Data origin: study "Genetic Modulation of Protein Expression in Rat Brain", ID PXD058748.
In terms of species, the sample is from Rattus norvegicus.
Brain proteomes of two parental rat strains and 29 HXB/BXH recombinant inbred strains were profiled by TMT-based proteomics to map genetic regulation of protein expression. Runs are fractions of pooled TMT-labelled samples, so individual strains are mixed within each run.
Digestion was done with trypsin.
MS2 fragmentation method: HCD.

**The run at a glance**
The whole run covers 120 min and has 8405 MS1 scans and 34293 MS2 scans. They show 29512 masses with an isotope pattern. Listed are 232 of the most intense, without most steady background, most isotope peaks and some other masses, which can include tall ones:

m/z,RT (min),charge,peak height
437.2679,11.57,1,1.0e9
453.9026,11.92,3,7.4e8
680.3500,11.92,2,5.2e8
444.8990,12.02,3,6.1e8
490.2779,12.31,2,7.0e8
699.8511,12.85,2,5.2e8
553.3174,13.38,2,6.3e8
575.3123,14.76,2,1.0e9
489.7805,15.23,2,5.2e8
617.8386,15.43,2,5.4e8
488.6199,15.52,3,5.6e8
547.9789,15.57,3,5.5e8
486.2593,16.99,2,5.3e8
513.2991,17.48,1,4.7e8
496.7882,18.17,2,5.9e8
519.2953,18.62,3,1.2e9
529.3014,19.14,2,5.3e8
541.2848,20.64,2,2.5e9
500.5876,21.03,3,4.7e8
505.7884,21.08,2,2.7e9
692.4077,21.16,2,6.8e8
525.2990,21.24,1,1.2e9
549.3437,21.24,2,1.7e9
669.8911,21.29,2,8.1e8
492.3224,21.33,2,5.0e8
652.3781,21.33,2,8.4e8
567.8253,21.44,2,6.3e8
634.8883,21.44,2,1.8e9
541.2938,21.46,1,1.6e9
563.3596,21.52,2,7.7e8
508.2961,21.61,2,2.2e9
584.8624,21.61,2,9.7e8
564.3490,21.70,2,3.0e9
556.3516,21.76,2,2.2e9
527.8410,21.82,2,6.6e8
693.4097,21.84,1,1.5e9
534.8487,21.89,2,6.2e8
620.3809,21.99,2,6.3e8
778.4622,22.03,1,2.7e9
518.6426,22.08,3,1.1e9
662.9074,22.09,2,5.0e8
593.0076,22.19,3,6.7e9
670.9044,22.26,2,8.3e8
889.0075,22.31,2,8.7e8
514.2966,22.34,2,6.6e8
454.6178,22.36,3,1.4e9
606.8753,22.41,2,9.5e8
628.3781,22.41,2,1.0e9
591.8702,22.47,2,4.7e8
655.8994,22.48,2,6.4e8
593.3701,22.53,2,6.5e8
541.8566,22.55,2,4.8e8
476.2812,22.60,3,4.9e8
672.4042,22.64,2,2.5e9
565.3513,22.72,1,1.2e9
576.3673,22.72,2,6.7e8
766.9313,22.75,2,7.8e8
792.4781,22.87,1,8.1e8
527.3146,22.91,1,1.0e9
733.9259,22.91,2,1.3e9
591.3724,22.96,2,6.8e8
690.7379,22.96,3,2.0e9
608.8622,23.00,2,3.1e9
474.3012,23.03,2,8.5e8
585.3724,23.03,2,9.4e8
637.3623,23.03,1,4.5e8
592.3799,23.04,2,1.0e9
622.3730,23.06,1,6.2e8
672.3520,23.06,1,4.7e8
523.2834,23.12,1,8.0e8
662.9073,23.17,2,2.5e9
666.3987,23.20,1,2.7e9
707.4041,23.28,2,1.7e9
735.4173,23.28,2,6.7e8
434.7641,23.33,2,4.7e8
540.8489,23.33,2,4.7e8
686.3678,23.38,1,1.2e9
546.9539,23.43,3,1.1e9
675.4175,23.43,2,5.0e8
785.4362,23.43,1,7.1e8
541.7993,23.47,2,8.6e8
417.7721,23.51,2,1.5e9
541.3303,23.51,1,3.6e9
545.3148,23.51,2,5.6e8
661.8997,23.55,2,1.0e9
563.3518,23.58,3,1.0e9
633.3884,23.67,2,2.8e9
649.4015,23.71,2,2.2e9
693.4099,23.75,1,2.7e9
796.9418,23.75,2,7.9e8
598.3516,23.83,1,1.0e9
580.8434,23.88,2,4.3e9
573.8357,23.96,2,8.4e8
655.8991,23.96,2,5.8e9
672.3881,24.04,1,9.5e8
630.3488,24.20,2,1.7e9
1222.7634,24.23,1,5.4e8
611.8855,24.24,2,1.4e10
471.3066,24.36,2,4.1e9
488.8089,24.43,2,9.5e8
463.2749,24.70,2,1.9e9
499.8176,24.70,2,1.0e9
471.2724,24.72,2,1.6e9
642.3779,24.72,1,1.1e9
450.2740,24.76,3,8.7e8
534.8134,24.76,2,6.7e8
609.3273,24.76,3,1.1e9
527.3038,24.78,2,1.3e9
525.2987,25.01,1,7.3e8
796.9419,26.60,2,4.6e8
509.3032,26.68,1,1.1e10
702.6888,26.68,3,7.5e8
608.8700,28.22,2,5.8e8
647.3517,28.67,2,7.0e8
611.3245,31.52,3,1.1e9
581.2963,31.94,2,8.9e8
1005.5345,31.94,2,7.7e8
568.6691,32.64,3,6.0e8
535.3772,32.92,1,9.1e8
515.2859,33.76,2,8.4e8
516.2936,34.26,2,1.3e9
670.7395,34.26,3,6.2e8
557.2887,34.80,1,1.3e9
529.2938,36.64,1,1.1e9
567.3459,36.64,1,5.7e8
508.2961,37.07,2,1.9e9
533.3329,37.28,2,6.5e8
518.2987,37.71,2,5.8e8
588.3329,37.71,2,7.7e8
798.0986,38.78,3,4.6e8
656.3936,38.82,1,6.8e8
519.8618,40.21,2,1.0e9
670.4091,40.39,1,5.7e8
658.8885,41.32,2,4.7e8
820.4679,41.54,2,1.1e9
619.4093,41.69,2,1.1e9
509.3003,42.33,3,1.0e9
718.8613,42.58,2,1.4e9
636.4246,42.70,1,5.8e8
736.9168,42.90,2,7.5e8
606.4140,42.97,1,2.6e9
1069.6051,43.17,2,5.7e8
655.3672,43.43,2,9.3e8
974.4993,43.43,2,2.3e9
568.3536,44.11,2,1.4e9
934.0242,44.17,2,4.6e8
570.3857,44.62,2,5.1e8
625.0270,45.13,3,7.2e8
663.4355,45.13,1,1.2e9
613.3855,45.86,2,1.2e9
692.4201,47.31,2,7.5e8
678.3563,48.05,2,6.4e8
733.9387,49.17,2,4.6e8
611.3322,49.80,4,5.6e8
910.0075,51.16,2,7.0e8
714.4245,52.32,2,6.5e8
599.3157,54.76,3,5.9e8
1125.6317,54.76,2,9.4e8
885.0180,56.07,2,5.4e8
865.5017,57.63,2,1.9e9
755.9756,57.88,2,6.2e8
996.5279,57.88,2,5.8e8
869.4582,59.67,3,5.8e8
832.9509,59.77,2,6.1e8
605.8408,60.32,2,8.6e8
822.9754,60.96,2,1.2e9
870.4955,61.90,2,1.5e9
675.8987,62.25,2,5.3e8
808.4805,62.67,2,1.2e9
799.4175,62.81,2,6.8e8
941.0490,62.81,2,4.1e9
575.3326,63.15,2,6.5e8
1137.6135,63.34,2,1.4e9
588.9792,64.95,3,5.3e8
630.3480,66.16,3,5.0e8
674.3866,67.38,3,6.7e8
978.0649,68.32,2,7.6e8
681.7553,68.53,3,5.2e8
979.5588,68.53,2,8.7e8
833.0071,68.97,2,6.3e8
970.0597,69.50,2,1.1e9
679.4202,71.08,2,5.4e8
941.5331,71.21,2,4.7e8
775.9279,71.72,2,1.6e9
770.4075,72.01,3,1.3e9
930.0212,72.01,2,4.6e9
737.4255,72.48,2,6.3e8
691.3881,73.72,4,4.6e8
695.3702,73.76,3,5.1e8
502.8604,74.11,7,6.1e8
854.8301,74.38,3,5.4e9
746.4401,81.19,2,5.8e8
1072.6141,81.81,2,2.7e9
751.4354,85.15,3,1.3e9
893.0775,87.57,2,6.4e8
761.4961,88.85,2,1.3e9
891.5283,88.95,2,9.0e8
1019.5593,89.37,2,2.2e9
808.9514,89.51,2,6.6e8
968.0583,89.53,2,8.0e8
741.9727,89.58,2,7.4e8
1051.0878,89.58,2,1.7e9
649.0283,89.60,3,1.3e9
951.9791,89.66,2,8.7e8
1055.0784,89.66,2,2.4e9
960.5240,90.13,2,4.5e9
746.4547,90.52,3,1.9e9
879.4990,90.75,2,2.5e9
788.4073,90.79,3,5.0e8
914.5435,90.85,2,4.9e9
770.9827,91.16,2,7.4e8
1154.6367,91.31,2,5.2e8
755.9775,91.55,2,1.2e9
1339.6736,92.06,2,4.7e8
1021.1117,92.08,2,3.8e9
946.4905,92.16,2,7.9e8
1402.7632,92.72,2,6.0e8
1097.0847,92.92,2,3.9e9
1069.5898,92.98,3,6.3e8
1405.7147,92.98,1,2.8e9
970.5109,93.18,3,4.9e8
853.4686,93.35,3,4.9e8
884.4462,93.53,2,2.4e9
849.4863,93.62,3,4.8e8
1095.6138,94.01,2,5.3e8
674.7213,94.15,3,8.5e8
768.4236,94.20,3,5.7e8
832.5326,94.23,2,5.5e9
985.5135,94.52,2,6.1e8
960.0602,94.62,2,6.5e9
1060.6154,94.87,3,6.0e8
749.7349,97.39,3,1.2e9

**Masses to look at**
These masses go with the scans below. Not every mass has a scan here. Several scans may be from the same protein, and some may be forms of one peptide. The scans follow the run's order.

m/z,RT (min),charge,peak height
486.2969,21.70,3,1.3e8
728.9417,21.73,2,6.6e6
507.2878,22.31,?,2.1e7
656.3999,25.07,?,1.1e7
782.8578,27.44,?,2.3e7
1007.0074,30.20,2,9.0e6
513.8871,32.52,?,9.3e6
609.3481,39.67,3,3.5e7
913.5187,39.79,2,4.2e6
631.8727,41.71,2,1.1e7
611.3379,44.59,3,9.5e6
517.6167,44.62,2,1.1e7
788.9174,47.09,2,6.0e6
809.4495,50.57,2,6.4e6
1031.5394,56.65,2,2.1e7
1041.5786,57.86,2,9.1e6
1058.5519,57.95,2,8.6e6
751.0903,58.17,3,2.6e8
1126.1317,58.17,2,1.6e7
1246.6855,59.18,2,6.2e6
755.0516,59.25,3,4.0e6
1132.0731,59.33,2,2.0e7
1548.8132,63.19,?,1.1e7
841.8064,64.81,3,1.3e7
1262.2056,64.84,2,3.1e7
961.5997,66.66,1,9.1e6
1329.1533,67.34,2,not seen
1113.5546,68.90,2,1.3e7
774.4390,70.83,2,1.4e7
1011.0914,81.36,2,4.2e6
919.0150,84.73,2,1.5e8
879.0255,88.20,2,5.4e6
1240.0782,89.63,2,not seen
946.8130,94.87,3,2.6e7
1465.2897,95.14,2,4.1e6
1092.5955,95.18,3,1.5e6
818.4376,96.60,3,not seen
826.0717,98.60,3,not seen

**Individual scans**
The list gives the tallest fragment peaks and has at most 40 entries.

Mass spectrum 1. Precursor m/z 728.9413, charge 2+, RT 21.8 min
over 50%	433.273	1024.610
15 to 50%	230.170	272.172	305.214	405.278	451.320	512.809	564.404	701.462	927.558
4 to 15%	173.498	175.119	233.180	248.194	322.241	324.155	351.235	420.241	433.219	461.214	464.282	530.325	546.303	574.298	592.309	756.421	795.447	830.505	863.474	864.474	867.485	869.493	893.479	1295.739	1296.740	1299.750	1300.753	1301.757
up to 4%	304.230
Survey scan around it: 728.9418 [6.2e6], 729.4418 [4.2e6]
Fragment matches: {"305.214": "tag ion", "324.155": "int. PPE", "405.278": "a1", "433.273": "b1", "451.320": "y1", "461.214": "int. PPEH", "464.282": "y5++", "512.809": "y6++", "530.325": "b2", "564.404": "y2", "574.298": "int. PPEHL", "701.462": "y3", "756.421": "b4", "830.505": "y4", "893.479": "b5", "927.558": "y5", "1024.610": "y6"}
Leading candidate: (tmtpro)-QPPEHLK(tmtpro) (confidence 98%)
Protein: NADH dehydrogenase [ubiquinone] iron-sulfur protein 3, mitochondrial (Ndufs3, D3ZG43)

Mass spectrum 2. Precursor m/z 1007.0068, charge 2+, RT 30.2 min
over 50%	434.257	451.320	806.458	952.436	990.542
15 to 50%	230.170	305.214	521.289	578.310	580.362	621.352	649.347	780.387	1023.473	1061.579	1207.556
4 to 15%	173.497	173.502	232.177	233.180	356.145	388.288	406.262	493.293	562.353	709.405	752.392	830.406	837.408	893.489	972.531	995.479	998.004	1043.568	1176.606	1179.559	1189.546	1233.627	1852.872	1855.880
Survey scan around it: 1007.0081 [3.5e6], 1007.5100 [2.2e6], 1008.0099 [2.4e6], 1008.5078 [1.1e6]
Fragment matches: {"305.214": "tag ion", "356.145": "int. PEE", "406.262": "a1", "434.257": "b1", "451.320": "y1", "493.293": "a2", "521.289": "b2", "562.353": "y2-H2O", "578.310": "b3", "580.362": "y2", "621.352": "a4", "649.347": "b4", "709.405": "y3", "752.392": "a5", "780.387": "b5", "806.458": "y4", "837.408": "b6", "893.489": "y5", "952.436": "b7", "972.531": "y6-H2O", "990.542": "y6", "995.479": "a8", "998.004": "precursor-H2O++", "1023.473": "b8", "1043.568": "y7-H2O", "1061.579": "y7", "1176.606": "y8", "1179.559": "a10", "1189.546": "b10-H2O", "1207.556": "b10", "1233.627": "y9"}
Leading candidate: (tmtpro)-ESGAMGDAPSPEEK(tmtpro) (confidence 99%)
Protein: Tyrosine--tRNA ligase (Yars1, A0ABK0LT71)

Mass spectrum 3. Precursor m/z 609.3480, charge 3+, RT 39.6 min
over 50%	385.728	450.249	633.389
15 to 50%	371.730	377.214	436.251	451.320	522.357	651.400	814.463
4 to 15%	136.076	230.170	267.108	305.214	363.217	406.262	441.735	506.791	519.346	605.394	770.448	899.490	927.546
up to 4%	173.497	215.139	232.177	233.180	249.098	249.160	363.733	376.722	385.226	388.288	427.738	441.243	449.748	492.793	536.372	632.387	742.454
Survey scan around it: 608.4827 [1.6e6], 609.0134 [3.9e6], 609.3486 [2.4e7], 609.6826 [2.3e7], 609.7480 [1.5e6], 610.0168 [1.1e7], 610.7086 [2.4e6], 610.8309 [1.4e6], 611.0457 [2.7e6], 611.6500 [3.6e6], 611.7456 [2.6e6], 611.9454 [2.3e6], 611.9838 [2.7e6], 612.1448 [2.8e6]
Fragment matches: {"136.076": "Imm-Y", "249.098": "int. HE-H2O", "267.108": "int. HE", "305.214": "tag ion", "376.722": "b4-H2O++", "377.214": "b4-NH3++", "385.728": "b4++", "406.262": "b1", "441.243": "b5-H2O++", "441.735": "b5-NH3++", "450.249": "b5++", "451.320": "y1", "506.791": "b6++", "519.346": "b2", "522.357": "y2", "605.394": "a3", "633.389": "b3", "651.400": "y3", "742.454": "a4", "770.448": "b4", "814.463": "y4", "899.490": "b5", "927.546": "y5"}
Leading candidate: (tmtpro)-TLNHEIYEAK(tmtpro) (confidence 99%)
Protein: Amine oxidase [flavin-containing] B (Maob, P19643)

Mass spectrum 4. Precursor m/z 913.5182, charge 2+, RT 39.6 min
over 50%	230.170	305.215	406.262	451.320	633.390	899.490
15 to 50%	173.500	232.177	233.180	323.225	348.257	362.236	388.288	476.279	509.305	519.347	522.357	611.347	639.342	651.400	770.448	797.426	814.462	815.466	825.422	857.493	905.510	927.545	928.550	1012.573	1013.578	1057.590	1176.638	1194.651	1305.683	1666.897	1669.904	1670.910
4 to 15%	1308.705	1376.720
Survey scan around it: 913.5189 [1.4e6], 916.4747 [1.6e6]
Same neutral mass as scan 3, at another charge and at about the same time. Shared peaks include that scan's b3, b4, b5, y1, y2, y3, y4 and y5.
Fragment matches: {"305.215": "tag ion", "406.262": "b1", "451.320": "y1", "519.347": "b2", "522.357": "y2", "633.390": "b3", "651.400": "y3", "770.448": "b4", "814.462": "y4", "899.490": "b5", "927.545": "y5", "928.550": "y5 isotope", "1012.573": "b6"}
Leading candidate: (tmtpro)-TLNHEIYEAK(tmtpro) (confidence 99%)
Protein: Amine oxidase [flavin-containing] B (Maob, P19643)

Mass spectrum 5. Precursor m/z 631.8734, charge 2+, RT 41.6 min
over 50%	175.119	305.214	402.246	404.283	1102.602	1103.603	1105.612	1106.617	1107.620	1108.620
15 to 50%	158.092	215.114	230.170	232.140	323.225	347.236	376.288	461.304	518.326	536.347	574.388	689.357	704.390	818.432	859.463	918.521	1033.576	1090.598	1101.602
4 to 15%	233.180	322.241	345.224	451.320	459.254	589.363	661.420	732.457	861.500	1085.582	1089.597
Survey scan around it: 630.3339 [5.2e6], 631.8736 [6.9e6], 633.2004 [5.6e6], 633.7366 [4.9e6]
Fragment matches: {"158.092": "y1-NH3", "175.119": "y1", "215.114": "y2-NH3", "232.140": "y2", "305.214": "tag ion", "345.224": "y3", "376.288": "a1", "402.246": "y4", "404.283": "b1", "461.304": "b2", "574.388": "b3", "661.420": "b4", "689.357": "y7", "732.457": "b5", "859.463": "y9", "861.500": "b6", "918.521": "b7"}
Leading candidate: (tmtpro)-VGISAEGLGR (confidence 99%)
Protein: Synaptotagmin-6 (Syt6, Q62746)

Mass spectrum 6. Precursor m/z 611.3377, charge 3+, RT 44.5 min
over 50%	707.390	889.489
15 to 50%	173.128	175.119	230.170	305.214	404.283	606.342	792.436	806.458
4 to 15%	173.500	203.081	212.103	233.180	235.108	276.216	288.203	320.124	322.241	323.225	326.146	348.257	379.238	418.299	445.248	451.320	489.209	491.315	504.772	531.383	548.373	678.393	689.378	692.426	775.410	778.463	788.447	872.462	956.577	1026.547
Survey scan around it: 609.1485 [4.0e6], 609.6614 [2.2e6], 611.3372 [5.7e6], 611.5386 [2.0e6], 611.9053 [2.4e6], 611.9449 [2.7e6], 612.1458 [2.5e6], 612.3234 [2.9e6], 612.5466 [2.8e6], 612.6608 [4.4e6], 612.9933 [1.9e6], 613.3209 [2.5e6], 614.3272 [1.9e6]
Fragment matches: {"175.119": "y1", "212.103": "int. PN", "288.203": "y2", "305.214": "tag ion", "326.146": "int. PNN", "404.283": "b1", "445.248": "y7++", "489.209": "int. PNNY", "491.315": "b2", "606.342": "b3", "678.393": "y5", "689.378": "b4-H2O", "707.390": "b4", "775.410": "y6-NH3", "778.463": "a5", "788.447": "b5-H2O", "792.436": "y6", "806.458": "b5", "872.462": "y7-NH3", "889.489": "y7", "1026.547": "y8"}
Leading candidate: (tmtpro)-VSDTVHPNNYLIR (confidence 99%)
Protein: Plakophilin 4 (Pkp4, F1M2K6)

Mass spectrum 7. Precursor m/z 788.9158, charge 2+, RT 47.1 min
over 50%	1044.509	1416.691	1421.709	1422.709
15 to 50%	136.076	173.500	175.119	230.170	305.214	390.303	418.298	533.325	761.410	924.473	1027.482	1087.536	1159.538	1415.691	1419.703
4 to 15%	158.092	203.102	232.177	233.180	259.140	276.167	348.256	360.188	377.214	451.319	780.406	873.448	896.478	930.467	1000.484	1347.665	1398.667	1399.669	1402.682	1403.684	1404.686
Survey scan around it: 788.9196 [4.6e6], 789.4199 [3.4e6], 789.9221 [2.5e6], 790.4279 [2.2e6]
Fragment matches: {"136.076": "Imm-Y", "158.092": "y1-NH3", "175.119": "y1", "203.102": "int. TT", "259.140": "y2-NH3", "276.167": "y2", "305.214": "tag ion", "360.188": "y3-NH3", "377.214": "y3", "390.303": "a1", "418.298": "b1", "533.325": "b2", "761.410": "b5", "780.406": "precursor-NH3++", "873.448": "y7", "896.478": "a6", "924.473": "b6", "930.467": "y8", "1027.482": "y9-NH3", "1044.509": "y9", "1087.536": "b7", "1159.538": "y10"}
Leading candidate: (tmtpro)-LDNGGYYITTR (confidence 99%)
Protein: Tyrosine-protein kinase Fyn (Fyn, Q62844) (or a close relative)

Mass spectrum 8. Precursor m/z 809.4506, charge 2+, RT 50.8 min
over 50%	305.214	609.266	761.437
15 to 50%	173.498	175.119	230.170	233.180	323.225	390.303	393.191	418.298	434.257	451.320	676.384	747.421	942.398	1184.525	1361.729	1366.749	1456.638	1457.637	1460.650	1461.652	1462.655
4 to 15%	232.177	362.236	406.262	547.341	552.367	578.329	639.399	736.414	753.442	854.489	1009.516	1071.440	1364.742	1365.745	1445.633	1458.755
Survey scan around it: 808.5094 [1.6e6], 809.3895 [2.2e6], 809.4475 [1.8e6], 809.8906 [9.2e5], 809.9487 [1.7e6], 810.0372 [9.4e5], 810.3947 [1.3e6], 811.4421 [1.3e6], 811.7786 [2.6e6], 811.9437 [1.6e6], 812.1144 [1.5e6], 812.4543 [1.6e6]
Fragment matches: {"305.214": "tag ion", "390.303": "a1", "418.298": "b1", "451.320": "y1", "552.367": "y2", "578.329": "b2", "639.399": "y3", "736.414": "a3", "753.442": "y4", "854.489": "y5"}
Leading candidate: (tmtpro)-IC(cam)WTNSTK(tmtpro) (confidence 99%)
Protein: Amine oxidase [flavin-containing] B (Maob, P19643)
Another precursor seems to contribute: (tmtpro)-EIEAFDSESMR, charge 2, m/z 809.39; its peaks: y1 175.119, y3 393.191, b2 547.341, y5 609.266, b3 676.384, b4 747.421, y8 942.398, b6 1009.516, y9 1071.440, y10 1184.525

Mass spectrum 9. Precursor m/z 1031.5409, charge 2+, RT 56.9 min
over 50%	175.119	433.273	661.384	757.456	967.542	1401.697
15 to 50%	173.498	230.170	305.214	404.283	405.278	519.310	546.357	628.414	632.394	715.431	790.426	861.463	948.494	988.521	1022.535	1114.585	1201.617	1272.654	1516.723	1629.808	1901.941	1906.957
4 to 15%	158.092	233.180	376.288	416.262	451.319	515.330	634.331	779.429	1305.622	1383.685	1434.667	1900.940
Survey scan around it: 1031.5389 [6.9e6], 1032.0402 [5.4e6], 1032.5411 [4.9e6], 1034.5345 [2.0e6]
Fragment matches: {"158.092": "y1-NH3", "175.119": "y1", "305.214": "tag ion", "405.278": "a1", "416.262": "y3", "433.273": "b1", "515.330": "y4", "546.357": "b2", "628.414": "y5", "661.384": "b3", "757.456": "y6", "790.426": "b4", "861.463": "b5", "948.494": "b6", "1022.535": "precursor-H2O++", "1114.585": "y10", "1201.617": "y11", "1272.654": "y12", "1305.622": "b10", "1383.685": "y13-H2O", "1401.697": "y13", "1434.667": "b11", "1516.723": "y14", "1629.808": "y15"}
Leading candidate: (tmtpro)-QLDEASGANDEIVQLR (confidence 99%)
Protein: Citron rho-interacting kinase (Cit, E9PSL7)

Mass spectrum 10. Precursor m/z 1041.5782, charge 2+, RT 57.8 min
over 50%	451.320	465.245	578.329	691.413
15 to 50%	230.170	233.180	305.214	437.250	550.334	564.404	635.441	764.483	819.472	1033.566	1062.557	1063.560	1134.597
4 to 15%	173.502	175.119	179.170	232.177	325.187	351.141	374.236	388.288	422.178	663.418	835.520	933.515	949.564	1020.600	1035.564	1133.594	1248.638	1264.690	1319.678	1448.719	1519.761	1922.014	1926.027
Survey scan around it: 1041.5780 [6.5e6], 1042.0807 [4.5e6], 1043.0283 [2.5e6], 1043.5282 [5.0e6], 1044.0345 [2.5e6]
Fragment matches: {"305.214": "tag ion", "437.250": "a1", "451.320": "y1", "465.245": "b1", "550.334": "a2", "564.404": "y2", "578.329": "b2", "635.441": "y3", "663.418": "a3", "691.413": "b3", "764.483": "y4", "819.472": "b4", "835.520": "y5", "933.515": "b5", "949.564": "y6", "1020.600": "y7", "1062.557": "b6", "1063.560": "b6 isotope", "1133.594": "b7"}
Leading candidate: (tmtpro)-C(cam)IIQNEANAEALK(tmtpro) (confidence 99%)
Protein: RELT-like protein 2 (Rell2, Q5FVJ4)

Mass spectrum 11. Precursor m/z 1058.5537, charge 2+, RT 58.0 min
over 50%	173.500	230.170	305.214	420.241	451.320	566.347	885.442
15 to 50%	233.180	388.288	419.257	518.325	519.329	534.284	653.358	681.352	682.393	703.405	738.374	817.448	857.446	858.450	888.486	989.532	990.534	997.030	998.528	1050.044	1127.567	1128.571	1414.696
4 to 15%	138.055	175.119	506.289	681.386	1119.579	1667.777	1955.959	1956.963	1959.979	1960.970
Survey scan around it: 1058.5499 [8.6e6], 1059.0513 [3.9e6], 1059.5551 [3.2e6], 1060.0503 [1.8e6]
Fragment matches: {"305.214": "tag ion", "420.241": "b1", "451.320": "y1", "506.289": "a2", "534.284": "b2", "566.347": "y2", "653.358": "a3", "681.352": "b3", "703.405": "y3", "738.374": "b4", "817.448": "y4", "857.446": "a5", "885.442": "b5", "888.486": "y5", "989.532": "y6", "990.534": "y6 isotope", "998.528": "b6", "1050.044": "precursor-NH3++", "1127.567": "b7", "1128.571": "b7 isotope"}
Leading candidate: (tmtpro)-DNFGFIETANHDK(tmtpro) (confidence 99%)
Protein: Cold shock domain-containing protein E1 (Csde1, P18395)

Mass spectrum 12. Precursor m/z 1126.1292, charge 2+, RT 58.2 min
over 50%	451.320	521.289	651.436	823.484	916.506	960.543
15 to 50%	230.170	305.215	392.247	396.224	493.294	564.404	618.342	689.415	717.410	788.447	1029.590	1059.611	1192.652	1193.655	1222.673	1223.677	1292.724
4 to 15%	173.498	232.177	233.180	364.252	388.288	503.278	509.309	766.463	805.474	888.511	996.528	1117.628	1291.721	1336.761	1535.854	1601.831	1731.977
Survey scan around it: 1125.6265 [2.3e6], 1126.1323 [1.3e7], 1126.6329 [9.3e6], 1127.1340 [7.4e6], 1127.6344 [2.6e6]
Fragment matches: {"305.215": "tag ion", "364.252": "a1", "392.247": "b1", "396.224": "int. PVAQ", "451.320": "y1", "493.294": "a2", "503.278": "b2-H2O", "509.309": "int. PVAQI", "521.289": "b2", "564.404": "y2", "618.342": "b3", "651.436": "y3", "689.415": "a4", "717.410": "b4", "766.463": "y4", "788.447": "b5", "805.474": "y5-H2O", "823.484": "y5", "888.511": "a6", "916.506": "b6", "960.543": "y6", "1029.590": "b7", "1059.611": "y7", "1117.628": "precursor-NH3++", "1192.652": "b8", "1222.673": "y8", "1223.677": "y8 isotope", "1291.721": "b9"}
Leading candidate: (tmtpro)-SEPVAQIYVHGDSLK(tmtpro) (confidence 99%)
Protein: Long-chain-fatty-acid--CoA ligase 6 (Acsl6, P33124)

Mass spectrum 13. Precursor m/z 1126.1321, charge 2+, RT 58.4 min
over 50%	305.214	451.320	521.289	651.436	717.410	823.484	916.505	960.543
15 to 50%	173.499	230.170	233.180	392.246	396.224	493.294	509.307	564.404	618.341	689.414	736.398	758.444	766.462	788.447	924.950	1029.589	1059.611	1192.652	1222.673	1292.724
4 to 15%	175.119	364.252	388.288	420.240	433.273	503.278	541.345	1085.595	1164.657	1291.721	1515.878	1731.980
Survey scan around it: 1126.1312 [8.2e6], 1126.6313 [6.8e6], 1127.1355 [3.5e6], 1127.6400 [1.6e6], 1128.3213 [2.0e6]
Same precursor as scan 12 and at about the same time. The peaks in common include that scan's y1, y2, y3, y4, y5, y6, y7 and y8.
Fragment matches: {"305.214": "tag ion", "364.252": "a1", "392.246": "b1", "396.224": "int. PVAQ", "451.320": "y1", "493.294": "a2", "503.278": "b2-H2O", "509.307": "int. PVAQI", "521.289": "b2", "564.404": "y2", "618.341": "b3", "651.436": "y3", "689.414": "a4", "717.410": "b4", "766.462": "y4", "788.447": "b5", "823.484": "y5", "916.505": "b6", "960.543": "y6", "1029.589": "b7", "1059.611": "y7", "1164.657": "a8", "1192.652": "b8", "1222.673": "y8", "1291.721": "b9"}
Leading candidate: (tmtpro)-SEPVAQIYVHGDSLK(tmtpro) (confidence 99%)
Protein: Long-chain-fatty-acid--CoA ligase 6 (Acsl6, P33124)

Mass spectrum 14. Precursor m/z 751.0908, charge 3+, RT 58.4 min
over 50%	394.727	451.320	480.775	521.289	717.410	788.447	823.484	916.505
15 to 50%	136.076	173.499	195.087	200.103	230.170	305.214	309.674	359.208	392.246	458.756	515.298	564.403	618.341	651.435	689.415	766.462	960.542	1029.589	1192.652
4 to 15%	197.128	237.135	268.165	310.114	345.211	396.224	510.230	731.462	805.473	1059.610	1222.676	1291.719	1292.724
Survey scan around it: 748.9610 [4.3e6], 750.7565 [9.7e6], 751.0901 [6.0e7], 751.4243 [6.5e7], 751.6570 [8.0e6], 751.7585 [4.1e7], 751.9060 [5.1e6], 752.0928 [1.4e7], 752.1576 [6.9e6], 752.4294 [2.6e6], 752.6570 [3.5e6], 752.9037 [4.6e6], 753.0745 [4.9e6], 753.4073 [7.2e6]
Same neutral mass as scan 13, at another charge and at about the same time. Shared peaks include that scan's y1, y2, y3, y4, y5, y6, y7 and y8.
Fragment matches: {"136.076": "Imm-Y", "195.087": "int. HG", "197.128": "int. PV", "200.103": "int. AQ", "237.135": "int. VH", "268.165": "int. PVA", "305.214": "tag ion", "310.114": "int. HGD", "392.246": "b1", "396.224": "int. PVAQ", "451.320": "y1", "480.775": "y6++", "521.289": "b2", "564.403": "y2", "618.341": "b3", "651.435": "y3", "689.415": "a4", "717.410": "b4", "766.462": "y4", "788.447": "b5", "805.473": "y5-H2O", "823.484": "y5", "916.505": "b6", "960.542": "y6", "1029.589": "b7", "1059.610": "y7", "1192.652": "b8", "1222.676": "y8", "1291.719": "b9", "1292.724": "b9 isotope"}
Leading candidate: (tmtpro)-SEPVAQIYVHGDSLK(tmtpro) (confidence 99%)
Protein: Long-chain-fatty-acid--CoA ligase 6 (Acsl6, P33124)

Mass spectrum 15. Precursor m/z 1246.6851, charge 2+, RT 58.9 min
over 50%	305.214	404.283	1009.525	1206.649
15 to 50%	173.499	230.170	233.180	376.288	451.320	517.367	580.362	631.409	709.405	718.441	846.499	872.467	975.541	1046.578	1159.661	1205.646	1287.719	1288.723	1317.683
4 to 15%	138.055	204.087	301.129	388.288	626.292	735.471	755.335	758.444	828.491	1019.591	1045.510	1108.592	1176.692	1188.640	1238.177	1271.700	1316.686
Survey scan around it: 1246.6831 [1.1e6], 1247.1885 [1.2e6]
Fragment matches: {"301.129": "int. HY", "305.214": "tag ion", "376.288": "a1", "404.283": "b1", "451.320": "y1", "517.367": "b2", "580.362": "y2", "626.292": "int. PVHYE", "631.409": "b3", "709.405": "y3", "718.441": "b4", "755.335": "int. PVHYEE", "828.491": "b5-H2O", "846.499": "b5", "872.467": "y4", "975.541": "b6", "1009.525": "y5", "1046.578": "b7", "1108.592": "y6", "1159.661": "b8", "1205.646": "y7", "1206.649": "y7 isotope", "1238.177": "precursor-NH3++", "1287.719": "b9", "1288.723": "b9 isotope", "1316.686": "y8-NH3", "1317.683": "y8-NH3 isotope"}
Leading candidate: (tmtpro)-VLNSQEALQPVHYEEK(tmtpro) (confidence 99%)
Protein: Amine oxidase [flavin-containing] B (Maob, P19643)

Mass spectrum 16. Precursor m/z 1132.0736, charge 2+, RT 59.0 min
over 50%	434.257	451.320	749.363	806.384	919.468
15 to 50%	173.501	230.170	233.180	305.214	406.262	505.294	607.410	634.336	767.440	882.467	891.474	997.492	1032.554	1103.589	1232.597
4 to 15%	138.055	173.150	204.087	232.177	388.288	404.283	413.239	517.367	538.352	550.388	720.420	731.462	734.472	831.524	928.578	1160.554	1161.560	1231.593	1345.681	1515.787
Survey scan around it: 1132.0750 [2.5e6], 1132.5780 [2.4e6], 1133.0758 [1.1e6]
Fragment matches: {"305.214": "tag ion", "406.262": "a1", "434.257": "b1", "451.320": "y1", "505.294": "b2", "550.388": "y2", "607.410": "y3", "634.336": "b3", "749.363": "b4", "767.440": "y4", "806.384": "b5", "882.467": "y5", "891.474": "a6", "919.468": "b6", "997.492": "y6", "1032.554": "b7", "1103.589": "b8", "1160.554": "y7", "1161.560": "y7 isotope", "1231.593": "y8"}
Leading candidate: (tmtpro)-EAEDGIIAYDDC(cam)GVK(tmtpro) (confidence 99%)
Protein: Cold shock domain-containing protein E1 (Csde1, P18395)

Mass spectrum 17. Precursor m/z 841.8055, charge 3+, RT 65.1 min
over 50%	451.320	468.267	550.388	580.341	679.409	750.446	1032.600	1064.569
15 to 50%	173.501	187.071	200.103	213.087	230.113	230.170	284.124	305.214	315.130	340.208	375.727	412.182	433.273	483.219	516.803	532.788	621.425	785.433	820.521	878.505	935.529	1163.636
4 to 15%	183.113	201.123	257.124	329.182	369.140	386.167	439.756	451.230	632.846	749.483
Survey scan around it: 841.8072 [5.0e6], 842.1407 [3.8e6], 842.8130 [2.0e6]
Fragment matches: {"183.113": "int. VT-H2O", "187.071": "int. GE", "200.103": "int. AQ", "201.123": "int. VT", "213.087": "int. PD", "230.113": "int. TQ", "257.124": "int. AQG", "284.124": "int. PDA", "305.214": "tag ion", "315.130": "int. QGE", "329.182": "int. VTQ", "386.167": "int. AQGE", "412.182": "int. PDAQ", "433.273": "b1", "451.320": "y1", "483.219": "int. PDAQA", "516.803": "y7++", "550.388": "y2", "580.341": "b2", "621.425": "y3", "679.409": "b3", "749.483": "y4", "750.446": "b4", "820.521": "y5", "878.505": "b5", "935.529": "b6", "1032.600": "y7", "1064.569": "b7", "1163.636": "b8"}
Leading candidate: (tmtpro)-QFVAQGEVTQVPDAQAVK(tmtpro) (confidence 99%)
Protein: Leucine-rich repeat LGI family, member 3 (Lgi3, D3ZN61)

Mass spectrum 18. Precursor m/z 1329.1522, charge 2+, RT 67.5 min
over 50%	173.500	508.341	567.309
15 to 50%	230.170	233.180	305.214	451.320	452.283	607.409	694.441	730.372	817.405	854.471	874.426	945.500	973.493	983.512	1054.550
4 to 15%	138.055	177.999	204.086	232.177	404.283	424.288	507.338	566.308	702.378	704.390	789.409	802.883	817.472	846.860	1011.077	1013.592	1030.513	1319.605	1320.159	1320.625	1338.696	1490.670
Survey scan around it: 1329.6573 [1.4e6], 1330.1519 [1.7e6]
Fragment matches: {"305.214": "tag ion", "424.288": "a1", "451.320": "y1", "452.283": "b1", "508.341": "y2", "567.309": "b2", "607.409": "y3", "694.441": "y4", "702.378": "a3", "730.372": "b3", "789.409": "a4", "817.405": "b4", "854.471": "y5", "874.426": "b5", "945.500": "a6", "973.493": "b6", "983.512": "y6", "1030.513": "b7", "1054.550": "y7", "1319.605": "b10", "1320.159": "precursor-H2O++", "1338.696": "y10", "1490.670": "b12"}
Leading candidate: (tmtpro)-FDYSGVGSSDGNLAEC(cam)SVGK(tmtpro) (confidence 99%)
Protein: Palmitoyl-protein thioesterase ABHD10, mitochondrial (Abhd10, Q5I0K5)

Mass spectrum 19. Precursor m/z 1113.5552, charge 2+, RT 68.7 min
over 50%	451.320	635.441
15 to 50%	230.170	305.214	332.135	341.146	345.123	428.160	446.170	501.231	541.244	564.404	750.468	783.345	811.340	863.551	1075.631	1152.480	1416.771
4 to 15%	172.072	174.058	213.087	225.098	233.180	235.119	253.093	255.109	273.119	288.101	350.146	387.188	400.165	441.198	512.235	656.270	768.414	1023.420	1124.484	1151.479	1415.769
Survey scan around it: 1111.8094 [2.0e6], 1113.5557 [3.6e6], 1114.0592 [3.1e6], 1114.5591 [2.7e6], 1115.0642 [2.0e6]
Fragment matches: {"172.072": "int. NG", "174.058": "b1", "213.087": "int. PD", "225.098": "int. DH-CO", "235.119": "int. HP", "253.093": "int. DH", "255.109": "int. NGT-H2O", "273.119": "int. NGT", "288.101": "b2", "305.214": "tag ion", "341.146": "int. PDQ", "345.123": "b3", "350.146": "int. DHP", "387.188": "int. GTLD", "428.160": "b4-H2O", "441.198": "int. PDLD", "446.170": "b4", "451.320": "y1", "512.235": "int. PDLDA", "541.244": "b5-H2O", "564.404": "y2", "635.441": "y3", "656.270": "b6-H2O", "750.468": "y4", "783.345": "a7", "811.340": "b7", "863.551": "y5", "1023.420": "b9", "1075.631": "y7", "1151.479": "b10", "1152.480": "b10 isotope", "1415.769": "y10", "1416.771": "y10 isotope"}
Leading candidate: (ac)-MNGTLDHPDQPDLDAIK(tmtpro) (confidence 99%)
Protein: CUGBP Elav-like family member 1 (Celf1, Q4QQT3)

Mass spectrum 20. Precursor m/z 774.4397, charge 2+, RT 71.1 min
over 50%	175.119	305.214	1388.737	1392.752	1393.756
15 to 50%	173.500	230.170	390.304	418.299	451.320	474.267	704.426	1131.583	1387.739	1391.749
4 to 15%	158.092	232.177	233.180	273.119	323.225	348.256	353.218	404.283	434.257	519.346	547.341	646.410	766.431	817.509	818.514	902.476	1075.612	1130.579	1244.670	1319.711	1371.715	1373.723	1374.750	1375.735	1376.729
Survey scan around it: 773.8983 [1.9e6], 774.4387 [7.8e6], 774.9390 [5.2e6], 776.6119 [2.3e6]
Fragment matches: {"158.092": "y1-NH3", "175.119": "y1", "273.119": "y2-NH3", "305.214": "tag ion", "390.304": "a1", "418.299": "b1", "474.267": "y4", "519.346": "b2", "704.426": "b4", "817.509": "b5", "1130.579": "y10"}
Leading candidate: (tmtpro)-LTQGLQEALDR (confidence 99%)
Protein: Citron rho-interacting kinase (Cit, E9PSL7)

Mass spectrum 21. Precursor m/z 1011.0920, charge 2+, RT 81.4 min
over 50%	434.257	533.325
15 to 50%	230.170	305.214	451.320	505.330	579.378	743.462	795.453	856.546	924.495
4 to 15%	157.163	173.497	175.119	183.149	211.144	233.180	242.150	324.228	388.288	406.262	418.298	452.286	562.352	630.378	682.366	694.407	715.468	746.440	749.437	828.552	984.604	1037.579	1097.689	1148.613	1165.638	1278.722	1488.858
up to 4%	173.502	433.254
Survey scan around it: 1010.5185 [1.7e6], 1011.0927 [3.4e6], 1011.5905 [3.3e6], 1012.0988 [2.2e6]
Fragment matches: {"183.149": "int. PL-CO", "211.144": "int. PL", "242.150": "int. IQ", "305.214": "tag ion", "324.228": "int. PLI", "406.262": "a1", "434.257": "b1", "451.320": "y1", "452.286": "int. PLIQ", "505.330": "a2", "533.325": "b2", "562.352": "y2-NH3", "579.378": "y2", "630.378": "b3", "694.407": "y3", "715.468": "a4", "743.462": "b4", "795.453": "y4", "828.552": "a5", "856.546": "b5", "924.495": "y5", "984.604": "b6", "1037.579": "y6", "1097.689": "b7", "1148.613": "y7-NH3", "1165.638": "y7", "1278.722": "y8", "1488.858": "y10"}
Leading candidate: (tmtpro)-EVPLIQIETDQK(tmtpro) (confidence 99%)
Protein: Similar to sphingosine kinase type 1-interacting protein (Predicted) (Sphkap, A6JWC2)

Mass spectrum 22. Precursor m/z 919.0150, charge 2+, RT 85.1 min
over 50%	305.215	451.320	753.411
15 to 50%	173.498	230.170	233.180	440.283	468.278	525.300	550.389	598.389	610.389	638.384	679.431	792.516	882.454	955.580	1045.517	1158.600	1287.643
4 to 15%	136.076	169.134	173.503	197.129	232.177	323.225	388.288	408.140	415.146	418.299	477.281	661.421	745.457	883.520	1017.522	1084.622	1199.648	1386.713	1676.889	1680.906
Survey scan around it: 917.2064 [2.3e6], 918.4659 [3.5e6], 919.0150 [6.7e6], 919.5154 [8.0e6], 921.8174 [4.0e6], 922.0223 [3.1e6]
Fragment matches: {"136.076": "Imm-Y", "305.215": "tag ion", "408.140": "int. DEY", "440.283": "a1", "451.320": "y1", "468.278": "b1", "525.300": "b2", "550.389": "y2", "610.389": "a3", "638.384": "b3", "661.421": "y3-H2O", "679.431": "y3", "753.411": "b4", "792.516": "y4", "882.454": "b5", "955.580": "y5", "1017.522": "a6", "1045.517": "b6", "1084.622": "y6", "1158.600": "b7", "1199.648": "y7", "1287.643": "b8", "1386.713": "b9"}
Leading candidate: (tmtpro)-YGIDEYLEVK(tmtpro) (confidence 99%)
Protein: Succinate-semialdehyde dehydrogenase, mitochondrial (Aldh5a1, P51650)

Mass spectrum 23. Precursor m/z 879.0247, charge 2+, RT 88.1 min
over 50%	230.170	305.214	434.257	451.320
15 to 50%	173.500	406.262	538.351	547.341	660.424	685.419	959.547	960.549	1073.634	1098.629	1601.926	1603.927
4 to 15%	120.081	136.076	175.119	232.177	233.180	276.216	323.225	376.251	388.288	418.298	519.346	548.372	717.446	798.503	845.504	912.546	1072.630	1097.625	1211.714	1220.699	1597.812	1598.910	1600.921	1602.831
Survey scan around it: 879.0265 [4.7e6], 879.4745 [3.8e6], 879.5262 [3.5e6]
Fragment matches: {"120.081": "Imm-F", "305.214": "tag ion", "406.262": "a1", "434.257": "b1", "451.320": "y1", "519.346": "a2", "538.351": "y2", "547.341": "b2", "660.424": "b3", "685.419": "y3", "717.446": "b4", "798.503": "y4", "845.504": "b5", "912.546": "y5", "959.547": "b6", "960.549": "b6 isotope", "1072.630": "b7", "1097.625": "y7"}
Leading candidate: (tmtpro)-EILGQNLFSK(tmtpro) (confidence 99%)
Protein: Protein HTATIP2 (Htatip2, B0BNF8)

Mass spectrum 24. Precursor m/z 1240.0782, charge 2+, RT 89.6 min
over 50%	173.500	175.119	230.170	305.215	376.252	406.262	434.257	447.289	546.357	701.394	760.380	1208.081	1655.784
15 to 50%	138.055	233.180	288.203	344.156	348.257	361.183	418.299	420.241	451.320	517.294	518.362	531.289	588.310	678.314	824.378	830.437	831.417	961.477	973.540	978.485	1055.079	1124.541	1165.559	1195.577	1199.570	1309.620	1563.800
Fragment matches: {"175.119": "y1", "305.215": "tag ion", "344.156": "y3-NH3", "361.183": "y3", "406.262": "a1", "434.257": "b1", "517.294": "b2-CH4SO", "531.289": "y5", "588.310": "y6", "701.394": "y7", "760.380": "b4-CH4SO", "824.378": "b4", "830.437": "y8", "831.417": "b5-CH4SO", "961.477": "y9", "978.485": "b6-CH4SO", "1124.541": "y10", "1195.577": "y11", "1208.081": "precursor-CH4SO++", "1309.620": "y12", "1655.784": "y15"}
Leading candidate: (tmtpro)-EM(ox)QDAFQNAYMELGGLGER (confidence 99%)
Protein: Sodium/potassium-transporting ATPase subunit alpha-2 (Atp1a2, P06686)

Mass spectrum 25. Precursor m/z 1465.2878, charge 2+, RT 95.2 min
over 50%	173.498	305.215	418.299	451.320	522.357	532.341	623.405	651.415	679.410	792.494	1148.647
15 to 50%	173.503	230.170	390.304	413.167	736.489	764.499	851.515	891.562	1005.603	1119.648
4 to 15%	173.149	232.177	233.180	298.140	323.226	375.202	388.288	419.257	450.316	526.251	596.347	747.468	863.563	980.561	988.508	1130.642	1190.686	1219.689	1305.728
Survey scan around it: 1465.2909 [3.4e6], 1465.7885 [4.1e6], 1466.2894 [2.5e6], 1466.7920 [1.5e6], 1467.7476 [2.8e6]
Fragment matches: {"298.140": "int. PAE", "305.215": "tag ion", "375.202": "int. NFL", "390.304": "a1", "413.167": "int. PAED", "418.299": "b1", "451.320": "y1", "522.357": "y2", "526.251": "int. PAEDI", "532.341": "b2", "623.405": "y3", "651.415": "a3", "679.410": "b3", "736.489": "y4", "764.499": "a4", "792.494": "b4", "851.515": "y5", "863.563": "a5", "891.562": "b5", "980.561": "y6", "1005.603": "b6", "1119.648": "b7", "1130.642": "y8-H2O", "1148.647": "y8", "1190.686": "b8", "1219.689": "y9"}
Leading candidate: (tmtpro)-INFLVNNAGGQFMAPAEDITAK(tmtpro) (confidence 99%)
Protein: Peroxisomal trans-2-enoyl-CoA reductase (Pecr, Q9WVK3)

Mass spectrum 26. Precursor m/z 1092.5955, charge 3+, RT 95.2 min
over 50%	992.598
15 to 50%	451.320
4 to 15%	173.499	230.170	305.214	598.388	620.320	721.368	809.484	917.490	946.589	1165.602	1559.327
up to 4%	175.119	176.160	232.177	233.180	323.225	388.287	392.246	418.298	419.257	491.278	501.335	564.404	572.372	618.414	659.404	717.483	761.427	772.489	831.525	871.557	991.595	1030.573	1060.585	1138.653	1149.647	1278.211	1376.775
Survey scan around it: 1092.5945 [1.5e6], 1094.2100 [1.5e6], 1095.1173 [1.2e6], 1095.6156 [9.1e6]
Fragment matches: {"305.214": "tag ion", "451.320": "y1", "491.278": "b2", "620.320": "b3", "721.368": "b4", "831.525": "y5-H2O", "917.490": "b6", "946.589": "y6", "1030.573": "b7", "1165.602": "b19++", "1278.211": "y21++"}
Leading candidate: (tmtpro)-GEETPVIVGSALC(cam)ALEQRDPELGVK(tmtpro) (confidence 90%)
Protein: Elongation factor Tu, mitochondrial (Tufm, P85834)

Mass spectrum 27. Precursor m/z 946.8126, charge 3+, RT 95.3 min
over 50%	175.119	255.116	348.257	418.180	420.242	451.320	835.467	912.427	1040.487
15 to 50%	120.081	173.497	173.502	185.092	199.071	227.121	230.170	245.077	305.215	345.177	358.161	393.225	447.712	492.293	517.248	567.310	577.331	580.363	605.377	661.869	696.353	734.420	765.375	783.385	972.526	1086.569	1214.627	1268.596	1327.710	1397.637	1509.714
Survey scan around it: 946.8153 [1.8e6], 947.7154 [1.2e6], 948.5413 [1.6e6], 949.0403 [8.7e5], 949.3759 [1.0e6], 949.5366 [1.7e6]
Fragment matches: {"120.081": "Imm-F", "175.119": "y1", "305.215": "tag ion", "358.161": "int. LDE", "393.225": "y3", "420.242": "b1", "492.293": "y4", "605.377": "y5", "734.420": "y6", "835.467": "y7", "972.526": "y8"}
Leading candidate: (tmtpro)-DM(ox)TSEQLDEILRDHTEIVFAR (confidence 90%)
Protein: Sodium/potassium-transporting ATPase subunit alpha-2 (Atp1a2, P06686)

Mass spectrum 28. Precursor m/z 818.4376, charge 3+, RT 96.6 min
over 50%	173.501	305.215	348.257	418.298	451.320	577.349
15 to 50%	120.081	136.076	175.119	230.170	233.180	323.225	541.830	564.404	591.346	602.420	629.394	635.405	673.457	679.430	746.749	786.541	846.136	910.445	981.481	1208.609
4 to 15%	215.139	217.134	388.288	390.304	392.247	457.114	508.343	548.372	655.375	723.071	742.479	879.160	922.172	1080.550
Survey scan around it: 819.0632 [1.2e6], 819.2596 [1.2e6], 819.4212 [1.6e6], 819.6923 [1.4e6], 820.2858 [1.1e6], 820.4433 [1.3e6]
Fragment matches: {"136.076": "Imm-Y", "175.119": "y1", "305.215": "tag ion", "390.304": "a1", "418.298": "b1", "629.394": "b3", "742.479": "b4", "910.445": "y8", "981.481": "y9", "1080.550": "y10", "1208.609": "y11"}
Leading candidate: (tmtpro)-LPNLVDM(ox)AAQVAAGMAYIER (confidence 90%)
Protein: Tyrosine-protein kinase Fyn (Fyn, Q62844)

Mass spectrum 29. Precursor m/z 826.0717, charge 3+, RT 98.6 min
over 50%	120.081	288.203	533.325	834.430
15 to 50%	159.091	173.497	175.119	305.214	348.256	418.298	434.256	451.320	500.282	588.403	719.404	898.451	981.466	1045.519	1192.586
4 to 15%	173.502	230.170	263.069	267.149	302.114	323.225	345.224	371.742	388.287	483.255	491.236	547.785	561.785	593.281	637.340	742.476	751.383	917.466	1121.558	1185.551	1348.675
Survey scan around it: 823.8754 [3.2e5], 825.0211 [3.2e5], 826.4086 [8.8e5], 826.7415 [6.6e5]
Fragment matches: {"120.081": "Imm-F", "159.091": "Imm-W", "175.119": "y1", "263.069": "int. DM(ox)", "288.203": "y2", "302.114": "int. WD", "305.214": "tag ion", "434.256": "b1", "483.255": "y4-NH3", "500.282": "y4", "533.325": "b2", "637.340": "y5", "719.404": "b3", "751.383": "y6", "834.430": "b4", "898.451": "y7", "917.466": "b5-CH4SO", "981.466": "b5", "1045.519": "y8", "1121.558": "b7-CH4SO", "1185.551": "b7", "1192.586": "y9", "1348.675": "y11"}
Leading candidate: (tmtpro)-EVWDM(ox)FGVFFFNHPDLR (confidence 99%)
Protein: NADH dehydrogenase [ubiquinone] iron-sulfur protein 3, mitochondrial (Ndufs3, D3ZG43)

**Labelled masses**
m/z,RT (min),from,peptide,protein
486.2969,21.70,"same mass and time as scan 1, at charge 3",(tmtpro)-QPPEHLK(tmtpro),Ndufs3
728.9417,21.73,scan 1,(tmtpro)-QPPEHLK(tmtpro),Ndufs3
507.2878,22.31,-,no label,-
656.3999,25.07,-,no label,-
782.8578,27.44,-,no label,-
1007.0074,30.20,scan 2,(tmtpro)-ESGAMGDAPSPEEK(tmtpro),Yars1
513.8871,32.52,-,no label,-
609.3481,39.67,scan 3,(tmtpro)-TLNHEIYEAK(tmtpro),Maob
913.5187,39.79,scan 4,(tmtpro)-TLNHEIYEAK(tmtpro),Maob
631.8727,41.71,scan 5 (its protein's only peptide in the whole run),(tmtpro)-VGISAEGLGR,Syt6 (rests on one peptide)
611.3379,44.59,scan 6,(tmtpro)-VSDTVHPNNYLIR,Pkp4
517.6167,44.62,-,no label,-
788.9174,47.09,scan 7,(tmtpro)-LDNGGYYITTR,Fyn (or a close relative)
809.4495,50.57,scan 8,(tmtpro)-IC(cam)WTNSTK(tmtpro),Maob
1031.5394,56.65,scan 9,(tmtpro)-QLDEASGANDEIVQLR,Cit
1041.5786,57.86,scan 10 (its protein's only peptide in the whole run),(tmtpro)-C(cam)IIQNEANAEALK(tmtpro),Rell2 (rests on one peptide)
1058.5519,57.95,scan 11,(tmtpro)-DNFGFIETANHDK(tmtpro),Csde1
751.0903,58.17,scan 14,(tmtpro)-SEPVAQIYVHGDSLK(tmtpro),Acsl6
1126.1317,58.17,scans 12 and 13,(tmtpro)-SEPVAQIYVHGDSLK(tmtpro),Acsl6
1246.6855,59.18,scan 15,(tmtpro)-VLNSQEALQPVHYEEK(tmtpro),Maob
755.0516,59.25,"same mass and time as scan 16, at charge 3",(tmtpro)-EAEDGIIAYDDC(cam)GVK(tmtpro),Csde1
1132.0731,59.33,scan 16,(tmtpro)-EAEDGIIAYDDC(cam)GVK(tmtpro),Csde1
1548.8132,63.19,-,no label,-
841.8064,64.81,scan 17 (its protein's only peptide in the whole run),(tmtpro)-QFVAQGEVTQVPDAQAVK(tmtpro),Lgi3 (rests on one peptide)
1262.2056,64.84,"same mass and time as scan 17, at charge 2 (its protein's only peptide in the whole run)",(tmtpro)-QFVAQGEVTQVPDAQAVK(tmtpro),Lgi3 (rests on one peptide)
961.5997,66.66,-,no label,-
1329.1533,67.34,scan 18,(tmtpro)-FDYSGVGSSDGNLAEC(cam)SVGK(tmtpro),Abhd10
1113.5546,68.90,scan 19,(ac)-MNGTLDHPDQPDLDAIK(tmtpro),Celf1
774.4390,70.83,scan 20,(tmtpro)-LTQGLQEALDR,Cit
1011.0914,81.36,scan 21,(tmtpro)-EVPLIQIETDQK(tmtpro),Sphkap
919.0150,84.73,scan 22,(tmtpro)-YGIDEYLEVK(tmtpro),Aldh5a1
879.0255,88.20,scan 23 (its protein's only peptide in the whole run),(tmtpro)-EILGQNLFSK(tmtpro),Htatip2 (rests on one peptide)
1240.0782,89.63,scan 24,(tmtpro)-EM(ox)QDAFQNAYMELGGLGER,Atp1a2
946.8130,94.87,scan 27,(tmtpro)-DM(ox)TSEQLDEILRDHTEIVFAR,Atp1a2
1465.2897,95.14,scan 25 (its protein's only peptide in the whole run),(tmtpro)-INFLVNNAGGQFMAPAEDITAK(tmtpro),Pecr (rests on one peptide)
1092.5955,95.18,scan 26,(tmtpro)-GEETPVIVGSALC(cam)ALEQRDPELGVK(tmtpro),Tufm
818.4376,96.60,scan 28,(tmtpro)-LPNLVDM(ox)AAQVAAGMAYIER,Fyn
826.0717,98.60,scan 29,(tmtpro)-EVWDM(ox)FGVFFFNHPDLR,Ndufs3

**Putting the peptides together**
- Scans 1 and 29: 2 peptides of NADH dehydrogenase [ubiquinone] iron-sulfur protein 3, mitochondrial (Ndufs3, D3ZG43). These scans cover residues 250-266 and 328-334 of its 345 residues.
- Scans 3, 4, 8 and 15: 3 peptides of Amine oxidase [flavin-containing] B (Maob, P19643). These scans cover residues 155-162, 249-258 and 371-386 of its 520 residues.
- Scans 7 and 28: 2 peptides of Tyrosine-protein kinase Fyn (Fyn, Q62844). These scans cover residues 208-218 and 364-383 of its 537 residues. 1 of the peptides could also come from a close relative.
- Scans 9 and 20: 2 peptides of Citron rho-interacting kinase (Cit, E9PSL7). These scans cover residues 1014-1029 and 1214-1224 of its 2055 residues.
- Scans 11 and 16: 2 peptides of Cold shock domain-containing protein E1 (Csde1, P18395). These scans cover residues 453-467 and 528-540 of its 798 residues.
- Scans 24 and 27: 2 peptides of Sodium/potassium-transporting ATPase subunit alpha-2 (Atp1a2, P06686). These scans cover residues 530-548 and 669-689 of its 1020 residues.